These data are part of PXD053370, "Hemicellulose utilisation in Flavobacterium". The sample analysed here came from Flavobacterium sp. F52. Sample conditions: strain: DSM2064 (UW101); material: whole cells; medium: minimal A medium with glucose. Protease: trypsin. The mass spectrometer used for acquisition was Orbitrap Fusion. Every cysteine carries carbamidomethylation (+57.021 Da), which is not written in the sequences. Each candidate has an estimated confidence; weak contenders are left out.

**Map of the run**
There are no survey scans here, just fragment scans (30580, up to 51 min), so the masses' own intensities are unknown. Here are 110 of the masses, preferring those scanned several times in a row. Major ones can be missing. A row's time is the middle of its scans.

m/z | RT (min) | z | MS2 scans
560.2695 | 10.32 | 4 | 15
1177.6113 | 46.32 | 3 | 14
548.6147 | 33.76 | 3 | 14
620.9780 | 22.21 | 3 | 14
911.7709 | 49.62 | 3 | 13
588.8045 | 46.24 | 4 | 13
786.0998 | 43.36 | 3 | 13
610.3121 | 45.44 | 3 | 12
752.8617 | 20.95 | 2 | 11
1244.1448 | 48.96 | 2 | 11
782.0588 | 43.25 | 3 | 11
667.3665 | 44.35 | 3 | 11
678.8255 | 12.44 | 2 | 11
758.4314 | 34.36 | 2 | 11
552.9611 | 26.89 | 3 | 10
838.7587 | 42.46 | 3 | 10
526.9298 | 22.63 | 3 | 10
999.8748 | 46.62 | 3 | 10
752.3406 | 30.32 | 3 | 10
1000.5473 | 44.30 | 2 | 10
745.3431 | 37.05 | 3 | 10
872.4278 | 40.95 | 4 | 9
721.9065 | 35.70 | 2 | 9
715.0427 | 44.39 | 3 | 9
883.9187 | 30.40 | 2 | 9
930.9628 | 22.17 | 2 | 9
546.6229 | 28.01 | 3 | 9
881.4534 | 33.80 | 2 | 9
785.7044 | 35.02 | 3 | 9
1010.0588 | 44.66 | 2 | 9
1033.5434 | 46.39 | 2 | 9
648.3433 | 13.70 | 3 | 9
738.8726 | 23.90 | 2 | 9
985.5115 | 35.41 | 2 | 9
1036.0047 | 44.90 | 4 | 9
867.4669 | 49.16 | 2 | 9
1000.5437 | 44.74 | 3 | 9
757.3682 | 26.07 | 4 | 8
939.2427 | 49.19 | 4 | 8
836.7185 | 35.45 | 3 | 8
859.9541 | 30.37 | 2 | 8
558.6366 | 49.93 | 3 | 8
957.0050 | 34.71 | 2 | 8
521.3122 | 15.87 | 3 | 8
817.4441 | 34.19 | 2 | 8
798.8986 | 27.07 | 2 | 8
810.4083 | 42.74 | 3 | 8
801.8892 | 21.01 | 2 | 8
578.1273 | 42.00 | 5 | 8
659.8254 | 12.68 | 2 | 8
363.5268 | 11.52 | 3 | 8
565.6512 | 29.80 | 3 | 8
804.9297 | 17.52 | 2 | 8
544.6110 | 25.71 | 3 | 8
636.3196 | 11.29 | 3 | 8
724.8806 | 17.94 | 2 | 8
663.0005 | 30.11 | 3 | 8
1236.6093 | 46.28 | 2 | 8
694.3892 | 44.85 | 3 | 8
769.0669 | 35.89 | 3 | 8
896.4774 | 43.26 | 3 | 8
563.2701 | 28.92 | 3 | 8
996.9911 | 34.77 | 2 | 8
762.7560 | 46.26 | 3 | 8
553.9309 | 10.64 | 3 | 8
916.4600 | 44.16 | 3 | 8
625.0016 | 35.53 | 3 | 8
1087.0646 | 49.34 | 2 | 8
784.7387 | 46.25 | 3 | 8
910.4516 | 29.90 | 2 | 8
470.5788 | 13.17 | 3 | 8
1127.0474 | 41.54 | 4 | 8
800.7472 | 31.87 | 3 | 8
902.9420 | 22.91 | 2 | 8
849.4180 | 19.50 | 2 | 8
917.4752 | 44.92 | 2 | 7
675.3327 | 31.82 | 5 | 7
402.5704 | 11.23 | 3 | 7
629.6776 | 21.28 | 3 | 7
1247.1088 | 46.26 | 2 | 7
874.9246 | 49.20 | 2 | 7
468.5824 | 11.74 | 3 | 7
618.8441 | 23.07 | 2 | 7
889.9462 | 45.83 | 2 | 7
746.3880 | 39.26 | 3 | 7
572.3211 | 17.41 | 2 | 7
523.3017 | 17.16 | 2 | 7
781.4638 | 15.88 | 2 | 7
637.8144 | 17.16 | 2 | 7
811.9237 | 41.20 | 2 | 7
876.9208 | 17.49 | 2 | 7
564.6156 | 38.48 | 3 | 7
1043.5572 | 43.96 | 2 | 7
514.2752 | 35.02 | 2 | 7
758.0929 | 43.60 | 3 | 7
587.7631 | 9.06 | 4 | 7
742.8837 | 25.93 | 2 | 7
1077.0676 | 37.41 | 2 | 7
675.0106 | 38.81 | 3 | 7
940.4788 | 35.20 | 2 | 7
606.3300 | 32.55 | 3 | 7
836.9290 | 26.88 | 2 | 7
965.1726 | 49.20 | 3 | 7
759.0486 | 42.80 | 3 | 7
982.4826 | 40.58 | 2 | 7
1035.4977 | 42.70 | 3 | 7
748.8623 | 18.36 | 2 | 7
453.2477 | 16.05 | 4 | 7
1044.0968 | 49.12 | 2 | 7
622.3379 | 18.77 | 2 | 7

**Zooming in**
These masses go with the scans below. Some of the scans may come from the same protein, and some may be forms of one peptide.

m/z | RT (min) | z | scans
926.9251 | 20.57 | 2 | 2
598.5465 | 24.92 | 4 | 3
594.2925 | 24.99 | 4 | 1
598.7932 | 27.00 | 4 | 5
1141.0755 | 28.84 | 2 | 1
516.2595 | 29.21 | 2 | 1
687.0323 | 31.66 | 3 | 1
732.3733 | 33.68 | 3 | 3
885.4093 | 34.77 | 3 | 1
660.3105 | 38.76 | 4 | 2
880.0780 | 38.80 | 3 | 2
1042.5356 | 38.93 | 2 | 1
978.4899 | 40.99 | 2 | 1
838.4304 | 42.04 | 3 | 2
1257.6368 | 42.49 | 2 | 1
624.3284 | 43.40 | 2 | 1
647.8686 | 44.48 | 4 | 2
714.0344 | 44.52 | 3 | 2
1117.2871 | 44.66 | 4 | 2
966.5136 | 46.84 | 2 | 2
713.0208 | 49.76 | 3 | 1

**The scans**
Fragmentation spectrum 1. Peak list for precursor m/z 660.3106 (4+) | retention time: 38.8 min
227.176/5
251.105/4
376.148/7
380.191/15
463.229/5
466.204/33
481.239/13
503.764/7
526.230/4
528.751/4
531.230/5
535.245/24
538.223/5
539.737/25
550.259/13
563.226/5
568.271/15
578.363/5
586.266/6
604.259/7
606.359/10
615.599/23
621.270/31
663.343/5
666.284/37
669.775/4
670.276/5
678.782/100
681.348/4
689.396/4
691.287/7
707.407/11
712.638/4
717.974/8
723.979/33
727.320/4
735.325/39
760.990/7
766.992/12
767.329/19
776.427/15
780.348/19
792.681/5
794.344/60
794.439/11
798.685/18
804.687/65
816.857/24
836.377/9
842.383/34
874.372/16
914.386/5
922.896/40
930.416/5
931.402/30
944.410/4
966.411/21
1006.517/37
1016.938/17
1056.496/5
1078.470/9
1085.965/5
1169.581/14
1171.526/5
Peptide: LILEHTSPDYIDYFHQMSASDR - confident, 99%
Fragment matches: 535.25 -> y5 | 666.28 -> y6 | 794.34 -> y7 | 931.40 -> y8 | 466.20 -> y8^2+ | 1078.47 -> y9 | 539.74 -> y9^2+ | 621.27 -> y10^2+ | 678.78 -> y11^2+ | 735.33 -> y12^2+ | 816.86 -> y13^2+ | 874.37 -> y14^2+ | 922.90 -> y15^2+ | 615.60 -> y15^3+ | 966.41 -> y16^2+ | 1016.94 -> y17^2+ | 723.98 -> y18^3+ | 766.99 -> y19^3+ | 804.69 -> y20^3+ | 842.38 -> y21^3+ | 227.18 -> b2 | 606.36 -> b5 | 707.41 -> b6 | 794.44 -> b7 | 1006.52 -> b9 | 503.76 -> b9^2+ | 1169.58 -> b10 | 531.23 -> y9-NH3^2+ | 669.78 -> y11-H2O^2+ | 670.28 -> y11-NH3^2+ | 689.40 -> b6-H2O | 776.43 -> b7-H2O | 578.36 -> a5 | 376.15 -> int. PDY | 380.19 -> int. LEH | 481.24 -> int. LEHT | 563.23 -> int. DYFH | 604.26 -> int. PDYID | 767.33 -> y19^3+ M+1

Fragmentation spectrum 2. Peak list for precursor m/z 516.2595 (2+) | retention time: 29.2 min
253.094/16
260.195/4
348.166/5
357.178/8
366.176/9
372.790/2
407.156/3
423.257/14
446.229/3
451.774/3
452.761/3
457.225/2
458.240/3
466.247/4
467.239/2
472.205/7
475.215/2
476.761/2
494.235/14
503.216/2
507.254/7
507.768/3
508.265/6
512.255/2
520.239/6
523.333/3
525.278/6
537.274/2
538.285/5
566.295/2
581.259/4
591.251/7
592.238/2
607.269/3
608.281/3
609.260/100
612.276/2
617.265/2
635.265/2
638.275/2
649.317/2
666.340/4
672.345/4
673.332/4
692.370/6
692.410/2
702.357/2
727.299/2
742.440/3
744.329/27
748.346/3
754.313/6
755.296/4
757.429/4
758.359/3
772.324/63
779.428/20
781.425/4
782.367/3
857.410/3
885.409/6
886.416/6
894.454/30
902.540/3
Peptide: [Acetyl]-NHISDYLK - probable, 90%
Source protein: O-Antigen ligase (BB050_01574, A0AAC9GIY3, Flavobacterium anhuiense)
Fragment matches: 260.20 -> y2 | 423.26 -> y3 | 538.29 -> y4 | 494.24 -> b4 | 609.26 -> b5 | 772.32 -> b6 | 885.41 -> b7 | 591.25 -> b5-H2O | 592.24 -> b5-NH3 | 754.31 -> b6-H2O | 755.30 -> b6-NH3 | 744.33 -> a6 | 857.41 -> a7 | 507.25 -> prec-H2O^2+ | 886.42 -> b7 M+1

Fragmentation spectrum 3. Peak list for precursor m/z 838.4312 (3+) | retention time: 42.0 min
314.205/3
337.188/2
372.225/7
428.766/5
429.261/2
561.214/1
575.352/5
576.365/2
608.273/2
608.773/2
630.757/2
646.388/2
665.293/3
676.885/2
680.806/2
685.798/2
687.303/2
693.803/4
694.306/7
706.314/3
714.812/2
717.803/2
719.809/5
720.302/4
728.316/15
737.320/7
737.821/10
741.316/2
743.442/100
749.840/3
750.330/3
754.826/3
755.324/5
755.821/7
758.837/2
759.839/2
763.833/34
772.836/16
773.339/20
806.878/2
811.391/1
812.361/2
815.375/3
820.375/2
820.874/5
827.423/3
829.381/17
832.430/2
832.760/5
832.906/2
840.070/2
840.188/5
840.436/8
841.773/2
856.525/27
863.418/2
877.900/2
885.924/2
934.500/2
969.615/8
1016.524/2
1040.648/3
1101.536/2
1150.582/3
Peptide: TLVFNHDSWDNGSAIIPAPAFLK - probable, 90%
Fragment matches: 575.35 -> y5 | 646.39 -> y6 | 743.44 -> y7 | 372.23 -> y7^2+ | 856.53 -> y8 | 428.77 -> y8^2+ | 969.62 -> y9 | 1040.65 -> y10 | 314.21 -> b3 | 608.27 -> b10^2+ | 665.29 -> b11^2+ | 693.80 -> b12^2+ | 737.32 -> b13^2+ | 772.84 -> b14^2+ | 829.38 -> b15^2+ | 885.92 -> b16^2+ | 728.32 -> b13-H2O^2+ | 763.83 -> b14-H2O^2+ | 820.38 -> b15-H2O^2+ | 820.87 -> b15-NH3^2+ | 832.43 -> prec-H2O^3+ | 832.76 -> prec-NH3^3+ | 337.19 -> int. PAPA | 608.77 -> b10^2+ M+1 | 737.82 -> b13^2+ M+1 | 773.34 -> b14^2+ M+1

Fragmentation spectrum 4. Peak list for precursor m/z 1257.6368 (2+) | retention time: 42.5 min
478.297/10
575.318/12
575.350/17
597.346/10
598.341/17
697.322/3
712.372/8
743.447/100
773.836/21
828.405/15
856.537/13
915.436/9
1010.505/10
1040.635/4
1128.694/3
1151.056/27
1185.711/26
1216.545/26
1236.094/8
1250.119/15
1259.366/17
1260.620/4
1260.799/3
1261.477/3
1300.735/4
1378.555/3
Compared with scan 3, the neutral mass is about 0.99 Da heavier. The peaks in common include scan 3's y5, y7, y8 and y10.
Peptide: TLVFN[Deamidated]HDSWDNGSAIIPAPAFLK - likely, 70%
Fragment matches: 478.30 -> y4 | 575.35 -> y5 | 743.45 -> y7 | 856.54 -> y8 | 1040.64 -> y10 | 828.41 -> b7 | 915.44 -> b8 | 1216.55 -> b10 | 597.35 -> int. PAPAFL

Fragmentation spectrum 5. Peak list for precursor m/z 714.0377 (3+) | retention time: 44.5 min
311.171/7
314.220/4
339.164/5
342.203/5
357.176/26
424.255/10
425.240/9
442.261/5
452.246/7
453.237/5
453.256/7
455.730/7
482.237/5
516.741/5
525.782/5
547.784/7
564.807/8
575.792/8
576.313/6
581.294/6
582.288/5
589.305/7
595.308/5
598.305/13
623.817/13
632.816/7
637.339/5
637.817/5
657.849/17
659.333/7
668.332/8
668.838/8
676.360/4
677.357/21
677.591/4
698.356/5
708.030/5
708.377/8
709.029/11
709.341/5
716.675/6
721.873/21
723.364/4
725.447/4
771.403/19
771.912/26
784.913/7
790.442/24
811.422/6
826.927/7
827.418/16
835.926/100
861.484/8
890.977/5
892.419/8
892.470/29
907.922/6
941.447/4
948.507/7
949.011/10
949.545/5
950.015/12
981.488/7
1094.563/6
Peptide: ENLIEVQNMITHLVTETR - probable, 90%
Fragment matches: 657.85 -> y11^2+ | 721.87 -> y12^2+ | 771.40 -> y13^2+ | 835.93 -> y14^2+ | 892.47 -> y15^2+ | 949.01 -> y16^2+ | 357.18 -> b3 | 826.93 -> y14-H2O^2+ | 827.42 -> y14-NH3^2+ | 339.16 -> b3-H2O | 452.25 -> b4-H2O | 453.24 -> b4-NH3 | 581.29 -> b5-H2O | 708.03 -> prec-H2O^3+ | 342.20 -> int. IEV

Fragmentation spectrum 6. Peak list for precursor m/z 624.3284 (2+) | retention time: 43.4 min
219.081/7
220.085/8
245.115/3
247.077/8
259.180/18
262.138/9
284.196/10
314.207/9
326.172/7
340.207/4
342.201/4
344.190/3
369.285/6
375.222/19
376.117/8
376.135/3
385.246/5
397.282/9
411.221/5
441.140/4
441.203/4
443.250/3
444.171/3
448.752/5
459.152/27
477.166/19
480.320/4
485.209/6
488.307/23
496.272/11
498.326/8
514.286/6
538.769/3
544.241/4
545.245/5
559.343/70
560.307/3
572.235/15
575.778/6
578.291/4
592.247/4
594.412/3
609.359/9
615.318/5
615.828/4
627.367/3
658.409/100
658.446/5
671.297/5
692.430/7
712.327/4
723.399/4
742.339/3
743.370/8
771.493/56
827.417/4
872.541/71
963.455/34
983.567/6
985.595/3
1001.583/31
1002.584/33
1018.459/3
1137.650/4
Peptide: DMETIVALIDK - confident, 99%
Fragment matches: 262.14 -> y2 | 375.22 -> y3 | 488.31 -> y4 | 559.34 -> y5 | 658.41 -> y6 | 771.49 -> y7 | 872.54 -> y8 | 1001.58 -> y9 | 247.08 -> b2 | 376.12 -> b3 | 477.17 -> b4 | 245.12 -> y2-NH3 | 983.57 -> y9-H2O | 459.15 -> b4-H2O | 572.24 -> b5-H2O | 671.30 -> b6-H2O | 742.34 -> b7-H2O | 219.08 -> a2 | 615.32 -> prec-H2O^2+ | 284.20 -> int. IVA | 314.21 -> int. TIV | 342.20 -> int. LID | 385.25 -> int. TIVA | 397.28 -> int. IVAL | 443.25 -> int. ETIV | 1002.58 -> y9 M+1

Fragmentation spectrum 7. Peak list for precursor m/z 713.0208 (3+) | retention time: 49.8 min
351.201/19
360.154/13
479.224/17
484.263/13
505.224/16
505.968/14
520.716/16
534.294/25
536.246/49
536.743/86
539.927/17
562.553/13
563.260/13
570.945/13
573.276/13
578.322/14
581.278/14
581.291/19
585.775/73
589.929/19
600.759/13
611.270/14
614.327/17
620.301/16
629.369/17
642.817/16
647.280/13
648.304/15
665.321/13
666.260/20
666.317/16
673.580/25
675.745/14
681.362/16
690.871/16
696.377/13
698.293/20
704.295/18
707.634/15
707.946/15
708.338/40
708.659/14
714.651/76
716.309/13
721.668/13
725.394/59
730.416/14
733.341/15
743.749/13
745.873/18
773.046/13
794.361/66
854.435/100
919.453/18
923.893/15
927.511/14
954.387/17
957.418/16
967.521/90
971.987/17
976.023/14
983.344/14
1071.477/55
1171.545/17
Peptide: LHIDGEEYNVLEFNIGFK - confident, 99%
Fragment matches: 351.20 -> y3 | 578.32 -> y5 | 725.39 -> y6 | 854.44 -> y7 | 967.52 -> y8 | 484.26 -> y8^2+ | 665.32 -> b6 | 794.36 -> b7 | 957.42 -> b8 | 479.22 -> b8^2+ | 1071.48 -> b9 | 536.25 -> b9^2+ | 585.78 -> b10^2+

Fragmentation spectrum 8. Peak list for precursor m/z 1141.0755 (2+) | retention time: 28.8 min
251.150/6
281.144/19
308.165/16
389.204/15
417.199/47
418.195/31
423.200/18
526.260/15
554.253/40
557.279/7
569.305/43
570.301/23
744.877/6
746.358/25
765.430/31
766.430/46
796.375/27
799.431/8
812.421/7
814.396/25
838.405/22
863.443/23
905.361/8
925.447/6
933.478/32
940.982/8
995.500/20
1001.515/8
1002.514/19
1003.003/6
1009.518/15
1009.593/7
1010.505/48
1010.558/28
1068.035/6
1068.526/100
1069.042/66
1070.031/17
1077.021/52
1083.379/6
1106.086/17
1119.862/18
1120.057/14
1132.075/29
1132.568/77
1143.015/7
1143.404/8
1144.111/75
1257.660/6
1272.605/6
Peptide: AAHHHIEEVFTPFPVHGLDK - confident, 99%
Source protein: Quinol:cytochrome c oxidoreductase membrane protein (BB050_00974, A0AAC9CXU3, Flavobacterium anhuiense)
Fragment matches: 569.31 -> y5 | 765.43 -> y7 | 1257.66 -> y11 | 1001.52 -> y17^2+ | 1070.03 -> y18^2+ | 417.20 -> b4 | 554.25 -> b5 | 796.38 -> b7 | 1272.61 -> b11 | 925.45 -> b16^2+ | 1010.51 -> b18^2+ | 1068.04 -> b19^2+ | 389.20 -> a4 | 526.26 -> a5 | 1132.08 -> prec-H2O^2+ | 1132.57 -> prec-NH3^2+ | 423.20 -> int. HGLD

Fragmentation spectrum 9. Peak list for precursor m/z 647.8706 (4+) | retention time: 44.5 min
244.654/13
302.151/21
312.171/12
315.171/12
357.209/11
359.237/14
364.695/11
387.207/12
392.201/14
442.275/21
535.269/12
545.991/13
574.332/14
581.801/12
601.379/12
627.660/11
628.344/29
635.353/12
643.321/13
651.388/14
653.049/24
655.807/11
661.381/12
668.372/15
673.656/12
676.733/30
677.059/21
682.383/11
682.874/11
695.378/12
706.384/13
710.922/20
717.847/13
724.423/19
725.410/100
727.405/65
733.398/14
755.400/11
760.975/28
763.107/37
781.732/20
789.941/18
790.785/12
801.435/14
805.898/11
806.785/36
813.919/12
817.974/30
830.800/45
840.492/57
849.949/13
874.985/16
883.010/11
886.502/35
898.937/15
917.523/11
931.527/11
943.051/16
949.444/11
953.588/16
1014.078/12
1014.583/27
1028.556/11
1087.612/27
Peptide: VAMLFAALHPEIVDKLIVADIGPR - confident, 99%
Fragment matches: 442.28 -> y4 | 628.34 -> y6 | 727.41 -> y7 | 840.49 -> y8 | 817.97 -> y15^2+ | 886.50 -> y16^2+ | 943.05 -> y17^2+ | 1014.08 -> y19^2+ | 1087.61 -> y20^2+ | 725.41 -> y20^3+ | 763.11 -> y21^3+ | 806.79 -> y22^3+ | 302.15 -> b3 | 874.99 -> b16^2+ | 931.53 -> b17^2+ | 581.80 -> b11-H2O^2+ | 357.21 -> int. DKL | 1014.58 -> y19^2+ M+1

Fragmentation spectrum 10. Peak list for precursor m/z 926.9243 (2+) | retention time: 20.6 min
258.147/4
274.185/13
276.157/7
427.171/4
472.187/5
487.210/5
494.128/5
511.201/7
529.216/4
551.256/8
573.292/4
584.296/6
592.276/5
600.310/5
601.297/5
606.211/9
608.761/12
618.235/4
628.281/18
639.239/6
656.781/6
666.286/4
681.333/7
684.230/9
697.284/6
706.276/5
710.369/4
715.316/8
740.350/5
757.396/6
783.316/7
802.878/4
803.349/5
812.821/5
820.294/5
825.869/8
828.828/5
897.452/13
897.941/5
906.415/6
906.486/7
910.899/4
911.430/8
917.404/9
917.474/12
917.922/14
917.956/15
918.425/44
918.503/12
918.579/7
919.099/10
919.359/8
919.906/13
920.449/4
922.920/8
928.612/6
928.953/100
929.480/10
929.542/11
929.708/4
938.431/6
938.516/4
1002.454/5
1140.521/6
Peptide: HGNYGVSSISGSSNVMEK - probable, 90%
Source protein: Anthranilate phosphoribosyltransferase (trpD, A0A444W4S1, Flavobacterium anhuiense)
Fragment matches: 276.16 -> y2 | 938.43 -> y9 | 472.19 -> b4 | 529.22 -> b5 | 628.28 -> b6 | 715.32 -> b7 | 1002.45 -> b10 | 258.15 -> y2-H2O | 511.20 -> b5-H2O | 608.76 -> b13-NH3^2+ | 917.92 -> prec-H2O^2+ | 918.43 -> prec-NH3^2+

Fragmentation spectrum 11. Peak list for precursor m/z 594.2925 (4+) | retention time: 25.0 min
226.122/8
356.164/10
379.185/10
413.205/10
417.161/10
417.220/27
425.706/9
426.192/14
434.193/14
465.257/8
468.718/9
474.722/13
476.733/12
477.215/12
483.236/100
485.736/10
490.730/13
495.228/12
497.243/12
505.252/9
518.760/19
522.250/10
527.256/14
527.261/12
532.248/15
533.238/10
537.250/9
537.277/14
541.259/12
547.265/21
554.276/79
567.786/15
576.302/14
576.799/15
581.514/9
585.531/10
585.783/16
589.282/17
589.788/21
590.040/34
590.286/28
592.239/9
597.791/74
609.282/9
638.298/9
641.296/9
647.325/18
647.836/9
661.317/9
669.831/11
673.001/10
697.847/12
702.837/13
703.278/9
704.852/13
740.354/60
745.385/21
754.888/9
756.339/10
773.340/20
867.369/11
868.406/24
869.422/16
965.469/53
Peptide: NDKHNFQ[Ammonia-loss]LTVTGAPQWHNQR - likely, 70%
Fragment matches: 417.22 -> y3 | 554.28 -> y4 | 740.35 -> y5 | 868.41 -> y6 | 965.47 -> y7 | 483.24 -> y7^2+ | 518.76 -> y8^2+ | 547.27 -> y9^2+ | 597.79 -> y10^2+ | 647.33 -> y11^2+ | 697.85 -> y12^2+ | 673.00 -> y17^3+ | 495.23 -> b4 | 609.28 -> b5 | 756.34 -> b6 | 867.37 -> b7 | 434.19 -> b7^2+ | 490.73 -> b8^2+ | 541.26 -> b9^2+ | 669.83 -> b12^2+ | 537.25 -> y4-NH3 | 426.19 -> y6-NH3^2+ | 474.72 -> y7-NH3^2+ | 589.28 -> y10-NH3^2+ | 745.39 -> y13-H2O^2+ | 477.22 -> b4-H2O | 592.24 -> b5-NH3 | 532.25 -> b9-H2O^2+ | 661.32 -> b12-NH3^2+ | 589.79 -> prec-H2O^4+ | 590.04 -> prec-NH3^4+ | 590.29 -> prec-NH3^4+ M+1

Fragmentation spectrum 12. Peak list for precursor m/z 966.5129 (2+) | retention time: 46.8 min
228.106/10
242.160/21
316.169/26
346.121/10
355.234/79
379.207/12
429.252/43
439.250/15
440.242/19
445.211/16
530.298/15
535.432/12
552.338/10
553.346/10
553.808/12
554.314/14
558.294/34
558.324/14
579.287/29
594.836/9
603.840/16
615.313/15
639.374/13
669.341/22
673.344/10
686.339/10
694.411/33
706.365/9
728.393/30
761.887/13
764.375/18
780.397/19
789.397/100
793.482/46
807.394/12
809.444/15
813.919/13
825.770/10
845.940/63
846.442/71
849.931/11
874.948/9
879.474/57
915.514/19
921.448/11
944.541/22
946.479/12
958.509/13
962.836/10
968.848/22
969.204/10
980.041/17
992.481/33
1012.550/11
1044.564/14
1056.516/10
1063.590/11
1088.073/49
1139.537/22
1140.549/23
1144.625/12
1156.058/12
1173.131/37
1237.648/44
Peptide: LQLPELVFANLDEAFGR - confident, 99%
Source protein: HipA-like kinase domain-containing protein (BB050_00084, A0AAC9GG89, Flavobacterium anhuiense)
Fragment matches: 379.21 -> y3 | 579.29 -> y5 | 807.39 -> y7 | 921.45 -> y8 | 992.48 -> y9 | 1139.54 -> y10 | 789.40 -> y14^2+ | 845.94 -> y15^2+ | 355.23 -> b3 | 694.41 -> b6 | 793.48 -> b7 | 780.40 -> y14-H2O^2+ | 846.44 -> y15^2+ M+1 | 1140.55 -> y10 M+1

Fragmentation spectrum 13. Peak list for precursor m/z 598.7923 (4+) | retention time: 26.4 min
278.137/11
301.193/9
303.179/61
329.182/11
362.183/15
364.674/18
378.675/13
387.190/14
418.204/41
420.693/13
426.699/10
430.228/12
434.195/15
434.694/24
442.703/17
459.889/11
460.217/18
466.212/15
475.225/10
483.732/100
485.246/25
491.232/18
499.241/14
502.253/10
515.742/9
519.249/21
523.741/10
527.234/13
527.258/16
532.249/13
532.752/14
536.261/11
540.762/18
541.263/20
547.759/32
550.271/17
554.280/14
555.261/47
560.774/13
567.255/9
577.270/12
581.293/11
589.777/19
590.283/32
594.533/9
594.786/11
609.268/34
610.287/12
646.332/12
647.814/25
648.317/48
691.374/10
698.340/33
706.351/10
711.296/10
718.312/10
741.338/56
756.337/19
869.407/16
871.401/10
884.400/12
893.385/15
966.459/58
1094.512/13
Peptide: NDKHNFQLTVTGAPQWHN[Deamidated]QR - confident, 98%
Fragment matches: 303.18 -> y2 | 418.20 -> y3 | 555.26 -> y4 | 278.14 -> y4^2+ | 741.34 -> y5 | 869.41 -> y6 | 966.46 -> y7 | 483.73 -> y7^2+ | 519.25 -> y8^2+ | 1094.51 -> y9 | 547.76 -> y9^2+ | 647.81 -> y11^2+ | 698.34 -> y12^2+ | 609.27 -> b5 | 756.34 -> b6 | 378.68 -> b6^2+ | 884.40 -> b7 | 442.70 -> b7^2+ | 499.24 -> b8^2+ | 426.70 -> y6-NH3^2+ | 475.23 -> y7-NH3^2+ | 589.78 -> y10-NH3^2+ | 434.20 -> b7-NH3^2+ | 540.76 -> b9-H2O^2+ | 541.26 -> b9-NH3^2+ | 594.53 -> prec-NH3^4+ | 329.18 -> int. VTGA | 527.23 -> int. HNFQ | 594.79 -> prec-NH3^4+ M+1

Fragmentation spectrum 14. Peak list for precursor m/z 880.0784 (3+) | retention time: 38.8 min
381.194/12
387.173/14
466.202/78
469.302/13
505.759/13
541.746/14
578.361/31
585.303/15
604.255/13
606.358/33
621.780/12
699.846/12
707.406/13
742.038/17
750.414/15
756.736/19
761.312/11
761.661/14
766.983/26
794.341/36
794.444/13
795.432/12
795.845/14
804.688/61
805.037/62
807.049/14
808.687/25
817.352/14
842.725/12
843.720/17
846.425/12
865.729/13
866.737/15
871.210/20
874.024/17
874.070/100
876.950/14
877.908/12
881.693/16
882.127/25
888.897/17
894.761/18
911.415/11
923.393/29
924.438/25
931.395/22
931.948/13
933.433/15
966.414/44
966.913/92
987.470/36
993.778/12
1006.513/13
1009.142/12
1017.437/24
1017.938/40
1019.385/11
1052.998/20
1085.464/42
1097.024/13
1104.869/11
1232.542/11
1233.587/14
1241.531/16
Same neutral mass as scan 1, at another charge and at about the same time. Recurring here: scan 1's b6, b7, b9, y7, y8, y8^2+, y16^2+ and y20^3+.
Peptide: LILEHTSPDYIDYFHQMSASDR - probable, 90%
Fragment matches: 794.34 -> y7 | 931.40 -> y8 | 466.20 -> y8^2+ | 1241.53 -> y10 | 966.41 -> y16^2+ | 1085.46 -> y18^2+ | 804.69 -> y20^3+ | 469.30 -> b4 | 606.36 -> b5 | 707.41 -> b6 | 794.44 -> b7 | 1006.51 -> b9 | 585.30 -> b10^2+ | 1232.54 -> b21^2+ | 578.36 -> a5 | 874.07 -> prec-H2O^3+ | 604.26 -> int. PDYID | 966.91 -> y16^2+ M+1

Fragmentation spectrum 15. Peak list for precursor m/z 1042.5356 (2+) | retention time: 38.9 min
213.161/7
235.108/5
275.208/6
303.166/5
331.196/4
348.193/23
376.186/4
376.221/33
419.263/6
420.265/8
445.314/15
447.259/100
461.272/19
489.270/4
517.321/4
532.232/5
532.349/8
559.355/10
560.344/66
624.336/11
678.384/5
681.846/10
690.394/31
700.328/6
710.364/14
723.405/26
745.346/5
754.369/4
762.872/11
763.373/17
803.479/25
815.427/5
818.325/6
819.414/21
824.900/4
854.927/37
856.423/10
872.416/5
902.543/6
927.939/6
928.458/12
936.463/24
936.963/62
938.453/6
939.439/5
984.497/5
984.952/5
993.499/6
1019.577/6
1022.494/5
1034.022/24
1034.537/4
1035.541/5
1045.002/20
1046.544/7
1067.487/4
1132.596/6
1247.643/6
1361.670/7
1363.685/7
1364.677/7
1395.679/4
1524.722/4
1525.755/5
Peptide: VIYAIYNDDDVLMNAVKK - confident, 99%
Source protein: Quinol:cytochrome c oxidoreductase membrane protein (BB050_00974, A0AAC9CXU3, Flavobacterium anhuiense)
Fragment matches: 275.21 -> y2 | 445.31 -> y4 | 559.36 -> y5 | 690.39 -> y6 | 803.48 -> y7 | 902.54 -> y8 | 1132.60 -> y10 | 1247.64 -> y11 | 1361.67 -> y12 | 1524.72 -> y13 | 762.87 -> y13^2+ | 819.41 -> y14^2+ | 854.93 -> y15^2+ | 936.46 -> y16^2+ | 213.16 -> b2 | 376.22 -> b3 | 447.26 -> b4 | 560.34 -> b5 | 723.41 -> b6 | 1067.49 -> b9 | 754.37 -> y13-NH3^2+ | 927.94 -> y16-NH3^2+ | 984.50 -> y17-NH3^2+ | 419.26 -> a4 | 532.35 -> a5 | 1034.02 -> prec-NH3^2+ | 235.11 -> int. YA | 348.19 -> int. IYA | 461.27 -> int. IYAI | 763.37 -> y13^2+ M+1

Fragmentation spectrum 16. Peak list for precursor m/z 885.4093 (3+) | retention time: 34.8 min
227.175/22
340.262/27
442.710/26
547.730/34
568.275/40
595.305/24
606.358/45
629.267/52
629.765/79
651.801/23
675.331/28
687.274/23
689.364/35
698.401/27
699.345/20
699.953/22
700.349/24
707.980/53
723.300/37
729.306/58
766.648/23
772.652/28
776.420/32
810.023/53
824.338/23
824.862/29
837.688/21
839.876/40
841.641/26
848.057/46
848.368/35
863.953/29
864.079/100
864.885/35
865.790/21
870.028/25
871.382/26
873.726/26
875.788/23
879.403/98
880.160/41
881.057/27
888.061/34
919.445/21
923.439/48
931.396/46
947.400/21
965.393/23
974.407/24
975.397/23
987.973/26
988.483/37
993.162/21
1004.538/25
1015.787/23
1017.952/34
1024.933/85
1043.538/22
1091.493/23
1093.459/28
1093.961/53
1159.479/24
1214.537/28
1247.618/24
Compared with scan 14, the neutral mass is about 15.99 Da heavier. Shared peaks include scan 14's b5. Moved by the same mass, divided by the ion's charge: that scan's y8 to 947.40, y16^2+ to 974.41, y18^2+ to 1093.46, y20^3+ to 810.02.
Peptide: LILEHTSPDYIDYFHQM[Oxidation]SASDR - probable, 90%
Fragment matches: 947.40 -> y8 | 547.73 -> y9^2+ | 629.27 -> y10^2+ | 824.86 -> y13^2+ | 974.41 -> y16^2+ | 1024.93 -> y17^2+ | 1093.46 -> y18^2+ | 1214.54 -> y20^2+ | 810.02 -> y20^3+ | 227.18 -> b2 | 340.26 -> b3 | 606.36 -> b5 | 699.35 -> b12^2+ | 965.39 -> y16-H2O^2+ | 776.42 -> b7-H2O | 864.08 -> prec-CH4SO^3+ | 879.40 -> prec-H2O^3+ | 629.77 -> y10^2+ M+1 | 1093.96 -> y18^2+ M+1

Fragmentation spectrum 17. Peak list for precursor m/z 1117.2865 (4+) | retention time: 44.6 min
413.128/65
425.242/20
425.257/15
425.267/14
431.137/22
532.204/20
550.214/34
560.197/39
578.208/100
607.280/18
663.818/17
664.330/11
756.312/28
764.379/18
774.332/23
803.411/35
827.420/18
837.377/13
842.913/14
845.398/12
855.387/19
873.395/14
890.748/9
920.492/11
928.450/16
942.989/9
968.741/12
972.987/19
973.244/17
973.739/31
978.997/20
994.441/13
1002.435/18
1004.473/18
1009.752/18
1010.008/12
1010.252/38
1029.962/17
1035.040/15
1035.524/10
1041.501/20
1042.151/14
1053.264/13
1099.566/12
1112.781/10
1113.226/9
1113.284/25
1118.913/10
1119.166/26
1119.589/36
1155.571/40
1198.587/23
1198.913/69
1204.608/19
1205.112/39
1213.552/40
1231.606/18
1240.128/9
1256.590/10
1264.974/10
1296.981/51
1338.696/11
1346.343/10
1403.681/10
Peptide: unidentified

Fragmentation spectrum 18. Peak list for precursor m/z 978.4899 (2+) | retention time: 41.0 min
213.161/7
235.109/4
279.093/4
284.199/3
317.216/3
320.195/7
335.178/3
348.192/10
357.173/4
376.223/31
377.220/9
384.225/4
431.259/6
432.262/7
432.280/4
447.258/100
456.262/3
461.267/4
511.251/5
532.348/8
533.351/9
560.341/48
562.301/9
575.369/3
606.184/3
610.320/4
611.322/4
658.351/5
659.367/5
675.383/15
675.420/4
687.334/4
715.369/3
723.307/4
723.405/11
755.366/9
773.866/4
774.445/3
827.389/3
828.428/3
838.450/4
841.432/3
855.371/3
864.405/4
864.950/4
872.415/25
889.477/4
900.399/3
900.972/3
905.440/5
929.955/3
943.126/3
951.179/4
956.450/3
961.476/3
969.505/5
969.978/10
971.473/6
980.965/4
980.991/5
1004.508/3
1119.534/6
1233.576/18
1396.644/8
Compared with scan 15, this peptide measures about 128.09 Da lighter. Recurring here: that scan's b2, b3, b4, b5 and b6. Shifted by that mass: that scan's y4 to 317.22 (y3 here), y5 to 431.26 (y4 here), y6 to 562.30 (y5 here), y7 to 675.38 (y6 here), y8 to 774.45 (y7 here).
Peptide: VIYAIYNDDDVLMNAVK - confident, 99%
Source protein: Quinol:cytochrome c oxidoreductase membrane protein (BB050_00974, A0AAC9CXU3, Flavobacterium anhuiense)
Fragment matches: 317.22 -> y3 | 431.26 -> y4 | 562.30 -> y5 | 675.38 -> y6 | 774.45 -> y7 | 889.48 -> y8 | 1004.51 -> y9 | 1119.53 -> y10 | 1233.58 -> y11 | 1396.64 -> y12 | 755.37 -> y13^2+ | 872.42 -> y15^2+ | 213.16 -> b2 | 376.22 -> b3 | 447.26 -> b4 | 560.34 -> b5 | 723.41 -> b6 | 658.35 -> y6-NH3 | 532.35 -> a5 | 969.98 -> prec-NH3^2+ | 235.11 -> int. YA | 348.19 -> int. IYA | 511.25 -> int. YAIY

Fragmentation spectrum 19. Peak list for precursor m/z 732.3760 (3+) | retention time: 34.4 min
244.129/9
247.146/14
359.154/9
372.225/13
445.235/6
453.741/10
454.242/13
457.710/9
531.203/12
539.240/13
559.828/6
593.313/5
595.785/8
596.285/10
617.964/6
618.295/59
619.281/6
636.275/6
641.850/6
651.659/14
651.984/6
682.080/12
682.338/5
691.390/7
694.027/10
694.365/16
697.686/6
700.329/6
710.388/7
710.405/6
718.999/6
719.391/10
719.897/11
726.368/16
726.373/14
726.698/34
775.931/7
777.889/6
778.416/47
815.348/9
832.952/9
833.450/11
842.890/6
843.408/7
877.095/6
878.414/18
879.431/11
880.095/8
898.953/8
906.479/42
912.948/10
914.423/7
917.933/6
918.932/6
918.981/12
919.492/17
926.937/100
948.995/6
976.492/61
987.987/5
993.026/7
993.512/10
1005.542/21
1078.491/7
Peptide: no confident match

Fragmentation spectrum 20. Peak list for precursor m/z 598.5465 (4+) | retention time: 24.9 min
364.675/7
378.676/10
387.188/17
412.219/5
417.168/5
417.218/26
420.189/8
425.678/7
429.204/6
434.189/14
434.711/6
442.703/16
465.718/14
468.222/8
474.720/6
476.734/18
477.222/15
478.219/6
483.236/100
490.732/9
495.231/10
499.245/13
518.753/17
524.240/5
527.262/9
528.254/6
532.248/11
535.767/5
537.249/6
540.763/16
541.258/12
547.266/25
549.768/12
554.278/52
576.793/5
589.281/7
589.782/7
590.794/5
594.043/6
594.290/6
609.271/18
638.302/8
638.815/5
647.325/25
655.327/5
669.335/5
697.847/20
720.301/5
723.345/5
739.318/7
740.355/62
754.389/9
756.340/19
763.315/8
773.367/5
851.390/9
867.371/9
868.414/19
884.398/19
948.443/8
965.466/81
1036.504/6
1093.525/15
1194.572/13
Compared with scan 13, this peptide measures about 0.98 Da lighter. The peaks in common include that scan's b5, b6, b6^2+, b7, b7^2+ and b8^2+. Shifted by that mass: that scan's y3 to 417.22, y4 to 554.28, y5 to 740.36, y6 to 868.41, y7 to 965.47.
Peptide: NDKHNFQLTVTGAPQWHNQR - confident, 99%
Fragment matches: 417.22 -> y3 | 554.28 -> y4 | 740.36 -> y5 | 868.41 -> y6 | 434.71 -> y6^2+ | 965.47 -> y7 | 483.24 -> y7^2+ | 1036.50 -> y8 | 518.75 -> y8^2+ | 1093.53 -> y9 | 547.27 -> y9^2+ | 1194.57 -> y10 | 647.33 -> y11^2+ | 697.85 -> y12^2+ | 754.39 -> y13^2+ | 495.23 -> b4 | 609.27 -> b5 | 756.34 -> b6 | 378.68 -> b6^2+ | 884.40 -> b7 | 442.70 -> b7^2+ | 499.25 -> b8^2+ | 549.77 -> b9^2+ | 537.25 -> y4-NH3 | 851.39 -> y6-NH3 | 948.44 -> y7-NH3 | 474.72 -> y7-NH3^2+ | 589.28 -> y10-NH3^2+ | 638.82 -> y11-NH3^2+ | 477.22 -> b4-H2O | 739.32 -> b6-NH3 | 867.37 -> b7-NH3 | 434.19 -> b7-NH3^2+ | 490.73 -> b8-NH3^2+ | 540.76 -> b9-H2O^2+ | 541.26 -> b9-NH3^2+ | 590.79 -> b10-NH3^2+ | 669.34 -> b12-H2O^2+ | 594.04 -> prec-H2O^4+ | 594.29 -> prec-NH3^4+ | 589.78 -> y10-NH3^2+ M+1

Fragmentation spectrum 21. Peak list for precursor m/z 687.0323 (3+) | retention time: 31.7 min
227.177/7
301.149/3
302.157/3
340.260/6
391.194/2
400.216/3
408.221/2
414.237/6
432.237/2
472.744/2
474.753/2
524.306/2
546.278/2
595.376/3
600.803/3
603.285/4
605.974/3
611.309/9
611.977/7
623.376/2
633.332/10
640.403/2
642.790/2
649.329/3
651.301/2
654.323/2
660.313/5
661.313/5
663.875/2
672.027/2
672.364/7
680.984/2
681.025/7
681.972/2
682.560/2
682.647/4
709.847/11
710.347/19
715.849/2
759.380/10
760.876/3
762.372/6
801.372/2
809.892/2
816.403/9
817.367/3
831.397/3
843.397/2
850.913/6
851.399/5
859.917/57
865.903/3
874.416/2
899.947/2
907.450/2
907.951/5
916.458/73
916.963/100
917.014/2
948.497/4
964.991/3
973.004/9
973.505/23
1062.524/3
Peptide: LLISNVVEQDGKEPQFNK at M+1 - probable, 90%
Fragment matches: 408.22 -> y3 | 633.33 -> y5 | 762.37 -> y6 | 1062.52 -> y9 | 660.31 -> y11^2+ | 709.85 -> y12^2+ | 759.38 -> y13^2+ | 816.40 -> y14^2+ | 859.92 -> y15^2+ | 916.46 -> y16^2+ | 611.31 -> y16^3+ | 973.00 -> y17^2+ | 227.18 -> b2 | 340.26 -> b3 | 640.40 -> b6 | 391.19 -> y3-NH3 | 651.30 -> y11-H2O^2+ | 850.91 -> y15-H2O^2+ | 851.40 -> y15-NH3^2+ | 907.45 -> y16-H2O^2+ | 907.95 -> y16-NH3^2+ | 524.31 -> b5-NH3 | 623.38 -> b6-NH3 | 681.03 -> prec-NH3^3+ | 301.15 -> int. SNV | 400.22 -> int. SNVV | 414.24 -> int. ISNV | 710.35 -> y12^2+ M+1 | 916.96 -> y16^2+ M+1 | 973.51 -> y17^2+ M+1

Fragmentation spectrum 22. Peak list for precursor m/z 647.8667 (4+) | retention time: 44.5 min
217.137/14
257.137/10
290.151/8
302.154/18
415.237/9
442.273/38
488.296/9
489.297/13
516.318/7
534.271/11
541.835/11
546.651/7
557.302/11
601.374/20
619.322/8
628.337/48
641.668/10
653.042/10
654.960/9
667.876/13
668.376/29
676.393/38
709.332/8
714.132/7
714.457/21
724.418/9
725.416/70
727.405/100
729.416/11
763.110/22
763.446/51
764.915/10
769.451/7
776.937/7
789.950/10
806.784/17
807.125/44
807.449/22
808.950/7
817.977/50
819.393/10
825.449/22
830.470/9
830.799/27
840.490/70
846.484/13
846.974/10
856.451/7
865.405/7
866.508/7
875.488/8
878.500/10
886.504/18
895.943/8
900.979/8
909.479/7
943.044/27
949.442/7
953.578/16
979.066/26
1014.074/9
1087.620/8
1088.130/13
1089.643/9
The same precursor as scan 9 and at about the same time. The peaks in common include that scan's y15^2+, y16^2+, y17^2+, y19^2+, y20^2+, y20^3+, y21^3+ and y22^3+.
Peptide: VAMLFAALHPEIVDKLIVADIGPR - confident, 99%
Fragment matches: 442.27 -> y4 | 557.30 -> y5 | 628.34 -> y6 | 727.41 -> y7 | 840.49 -> y8 | 953.58 -> y9 | 769.45 -> y14^2+ | 817.98 -> y15^2+ | 886.50 -> y16^2+ | 943.04 -> y17^2+ | 1014.07 -> y19^2+ | 676.39 -> y19^3+ | 1087.62 -> y20^2+ | 725.42 -> y20^3+ | 763.11 -> y21^3+ | 806.78 -> y22^3+ | 830.47 -> y23^3+ | 302.15 -> b3 | 415.24 -> b4 | 290.15 -> int. FAA | 763.45 -> y21^3+ M+1 | 807.13 -> y22^3+ M+1 | 1088.13 -> y20^2+ M+1

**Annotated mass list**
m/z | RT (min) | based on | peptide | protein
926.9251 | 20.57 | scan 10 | HGNYGVSSISGSSNVMEK | trpD
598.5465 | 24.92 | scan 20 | NDKHNFQLTVTGAPQWHNQR | -
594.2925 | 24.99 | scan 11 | NDKHNFQ[Ammonia-loss]LTVTGAPQWHNQR (uncertain) | -
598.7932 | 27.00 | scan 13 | NDKHNFQLTVTGAPQWHN[Deamidated]QR | -
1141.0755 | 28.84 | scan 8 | AAHHHIEEVFTPFPVHGLDK | Quinol:cytochrome c oxidoreductase membrane protein (A0AAC9CXU3)
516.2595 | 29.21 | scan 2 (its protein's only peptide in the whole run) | [Acetyl]-NHISDYLK | O-Antigen ligase (A0AAC9GIY3) (rests on one peptide)
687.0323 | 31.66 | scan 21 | LLISNVVEQDGKEPQFNK at M+1 | -
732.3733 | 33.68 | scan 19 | unassigned | -
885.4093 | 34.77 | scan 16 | LILEHTSPDYIDYFHQM[Oxidation]SASDR | -
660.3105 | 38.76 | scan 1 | LILEHTSPDYIDYFHQMSASDR | -
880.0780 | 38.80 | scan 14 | LILEHTSPDYIDYFHQMSASDR | -
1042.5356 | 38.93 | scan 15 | VIYAIYNDDDVLMNAVKK | Quinol:cytochrome c oxidoreductase membrane protein (A0AAC9CXU3)
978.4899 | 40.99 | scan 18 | VIYAIYNDDDVLMNAVK | Quinol:cytochrome c oxidoreductase membrane protein (A0AAC9CXU3)
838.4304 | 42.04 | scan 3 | TLVFNHDSWDNGSAIIPAPAFLK | -
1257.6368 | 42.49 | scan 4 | TLVFN[Deamidated]HDSWDNGSAIIPAPAFLK (uncertain) | -
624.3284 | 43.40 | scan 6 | DMETIVALIDK | -
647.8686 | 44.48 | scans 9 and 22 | VAMLFAALHPEIVDKLIVADIGPR | -
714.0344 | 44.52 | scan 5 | ENLIEVQNMITHLVTETR | -
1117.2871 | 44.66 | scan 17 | unassigned | -
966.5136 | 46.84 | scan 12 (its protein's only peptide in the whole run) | LQLPELVFANLDEAFGR | HipA-like kinase domain-containing protein (A0AAC9GG89) (rests on one peptide)
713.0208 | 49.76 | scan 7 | LHIDGEEYNVLEFNIGFK | -

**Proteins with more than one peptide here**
- Scans 8, 15 and 18: 3 peptides of Quinol:cytochrome c oxidoreductase membrane protein (BB050_00974, A0AAC9CXU3, Flavobacterium anhuiense). These scans cover residues 5-22 and 25-44 of its 174 residues.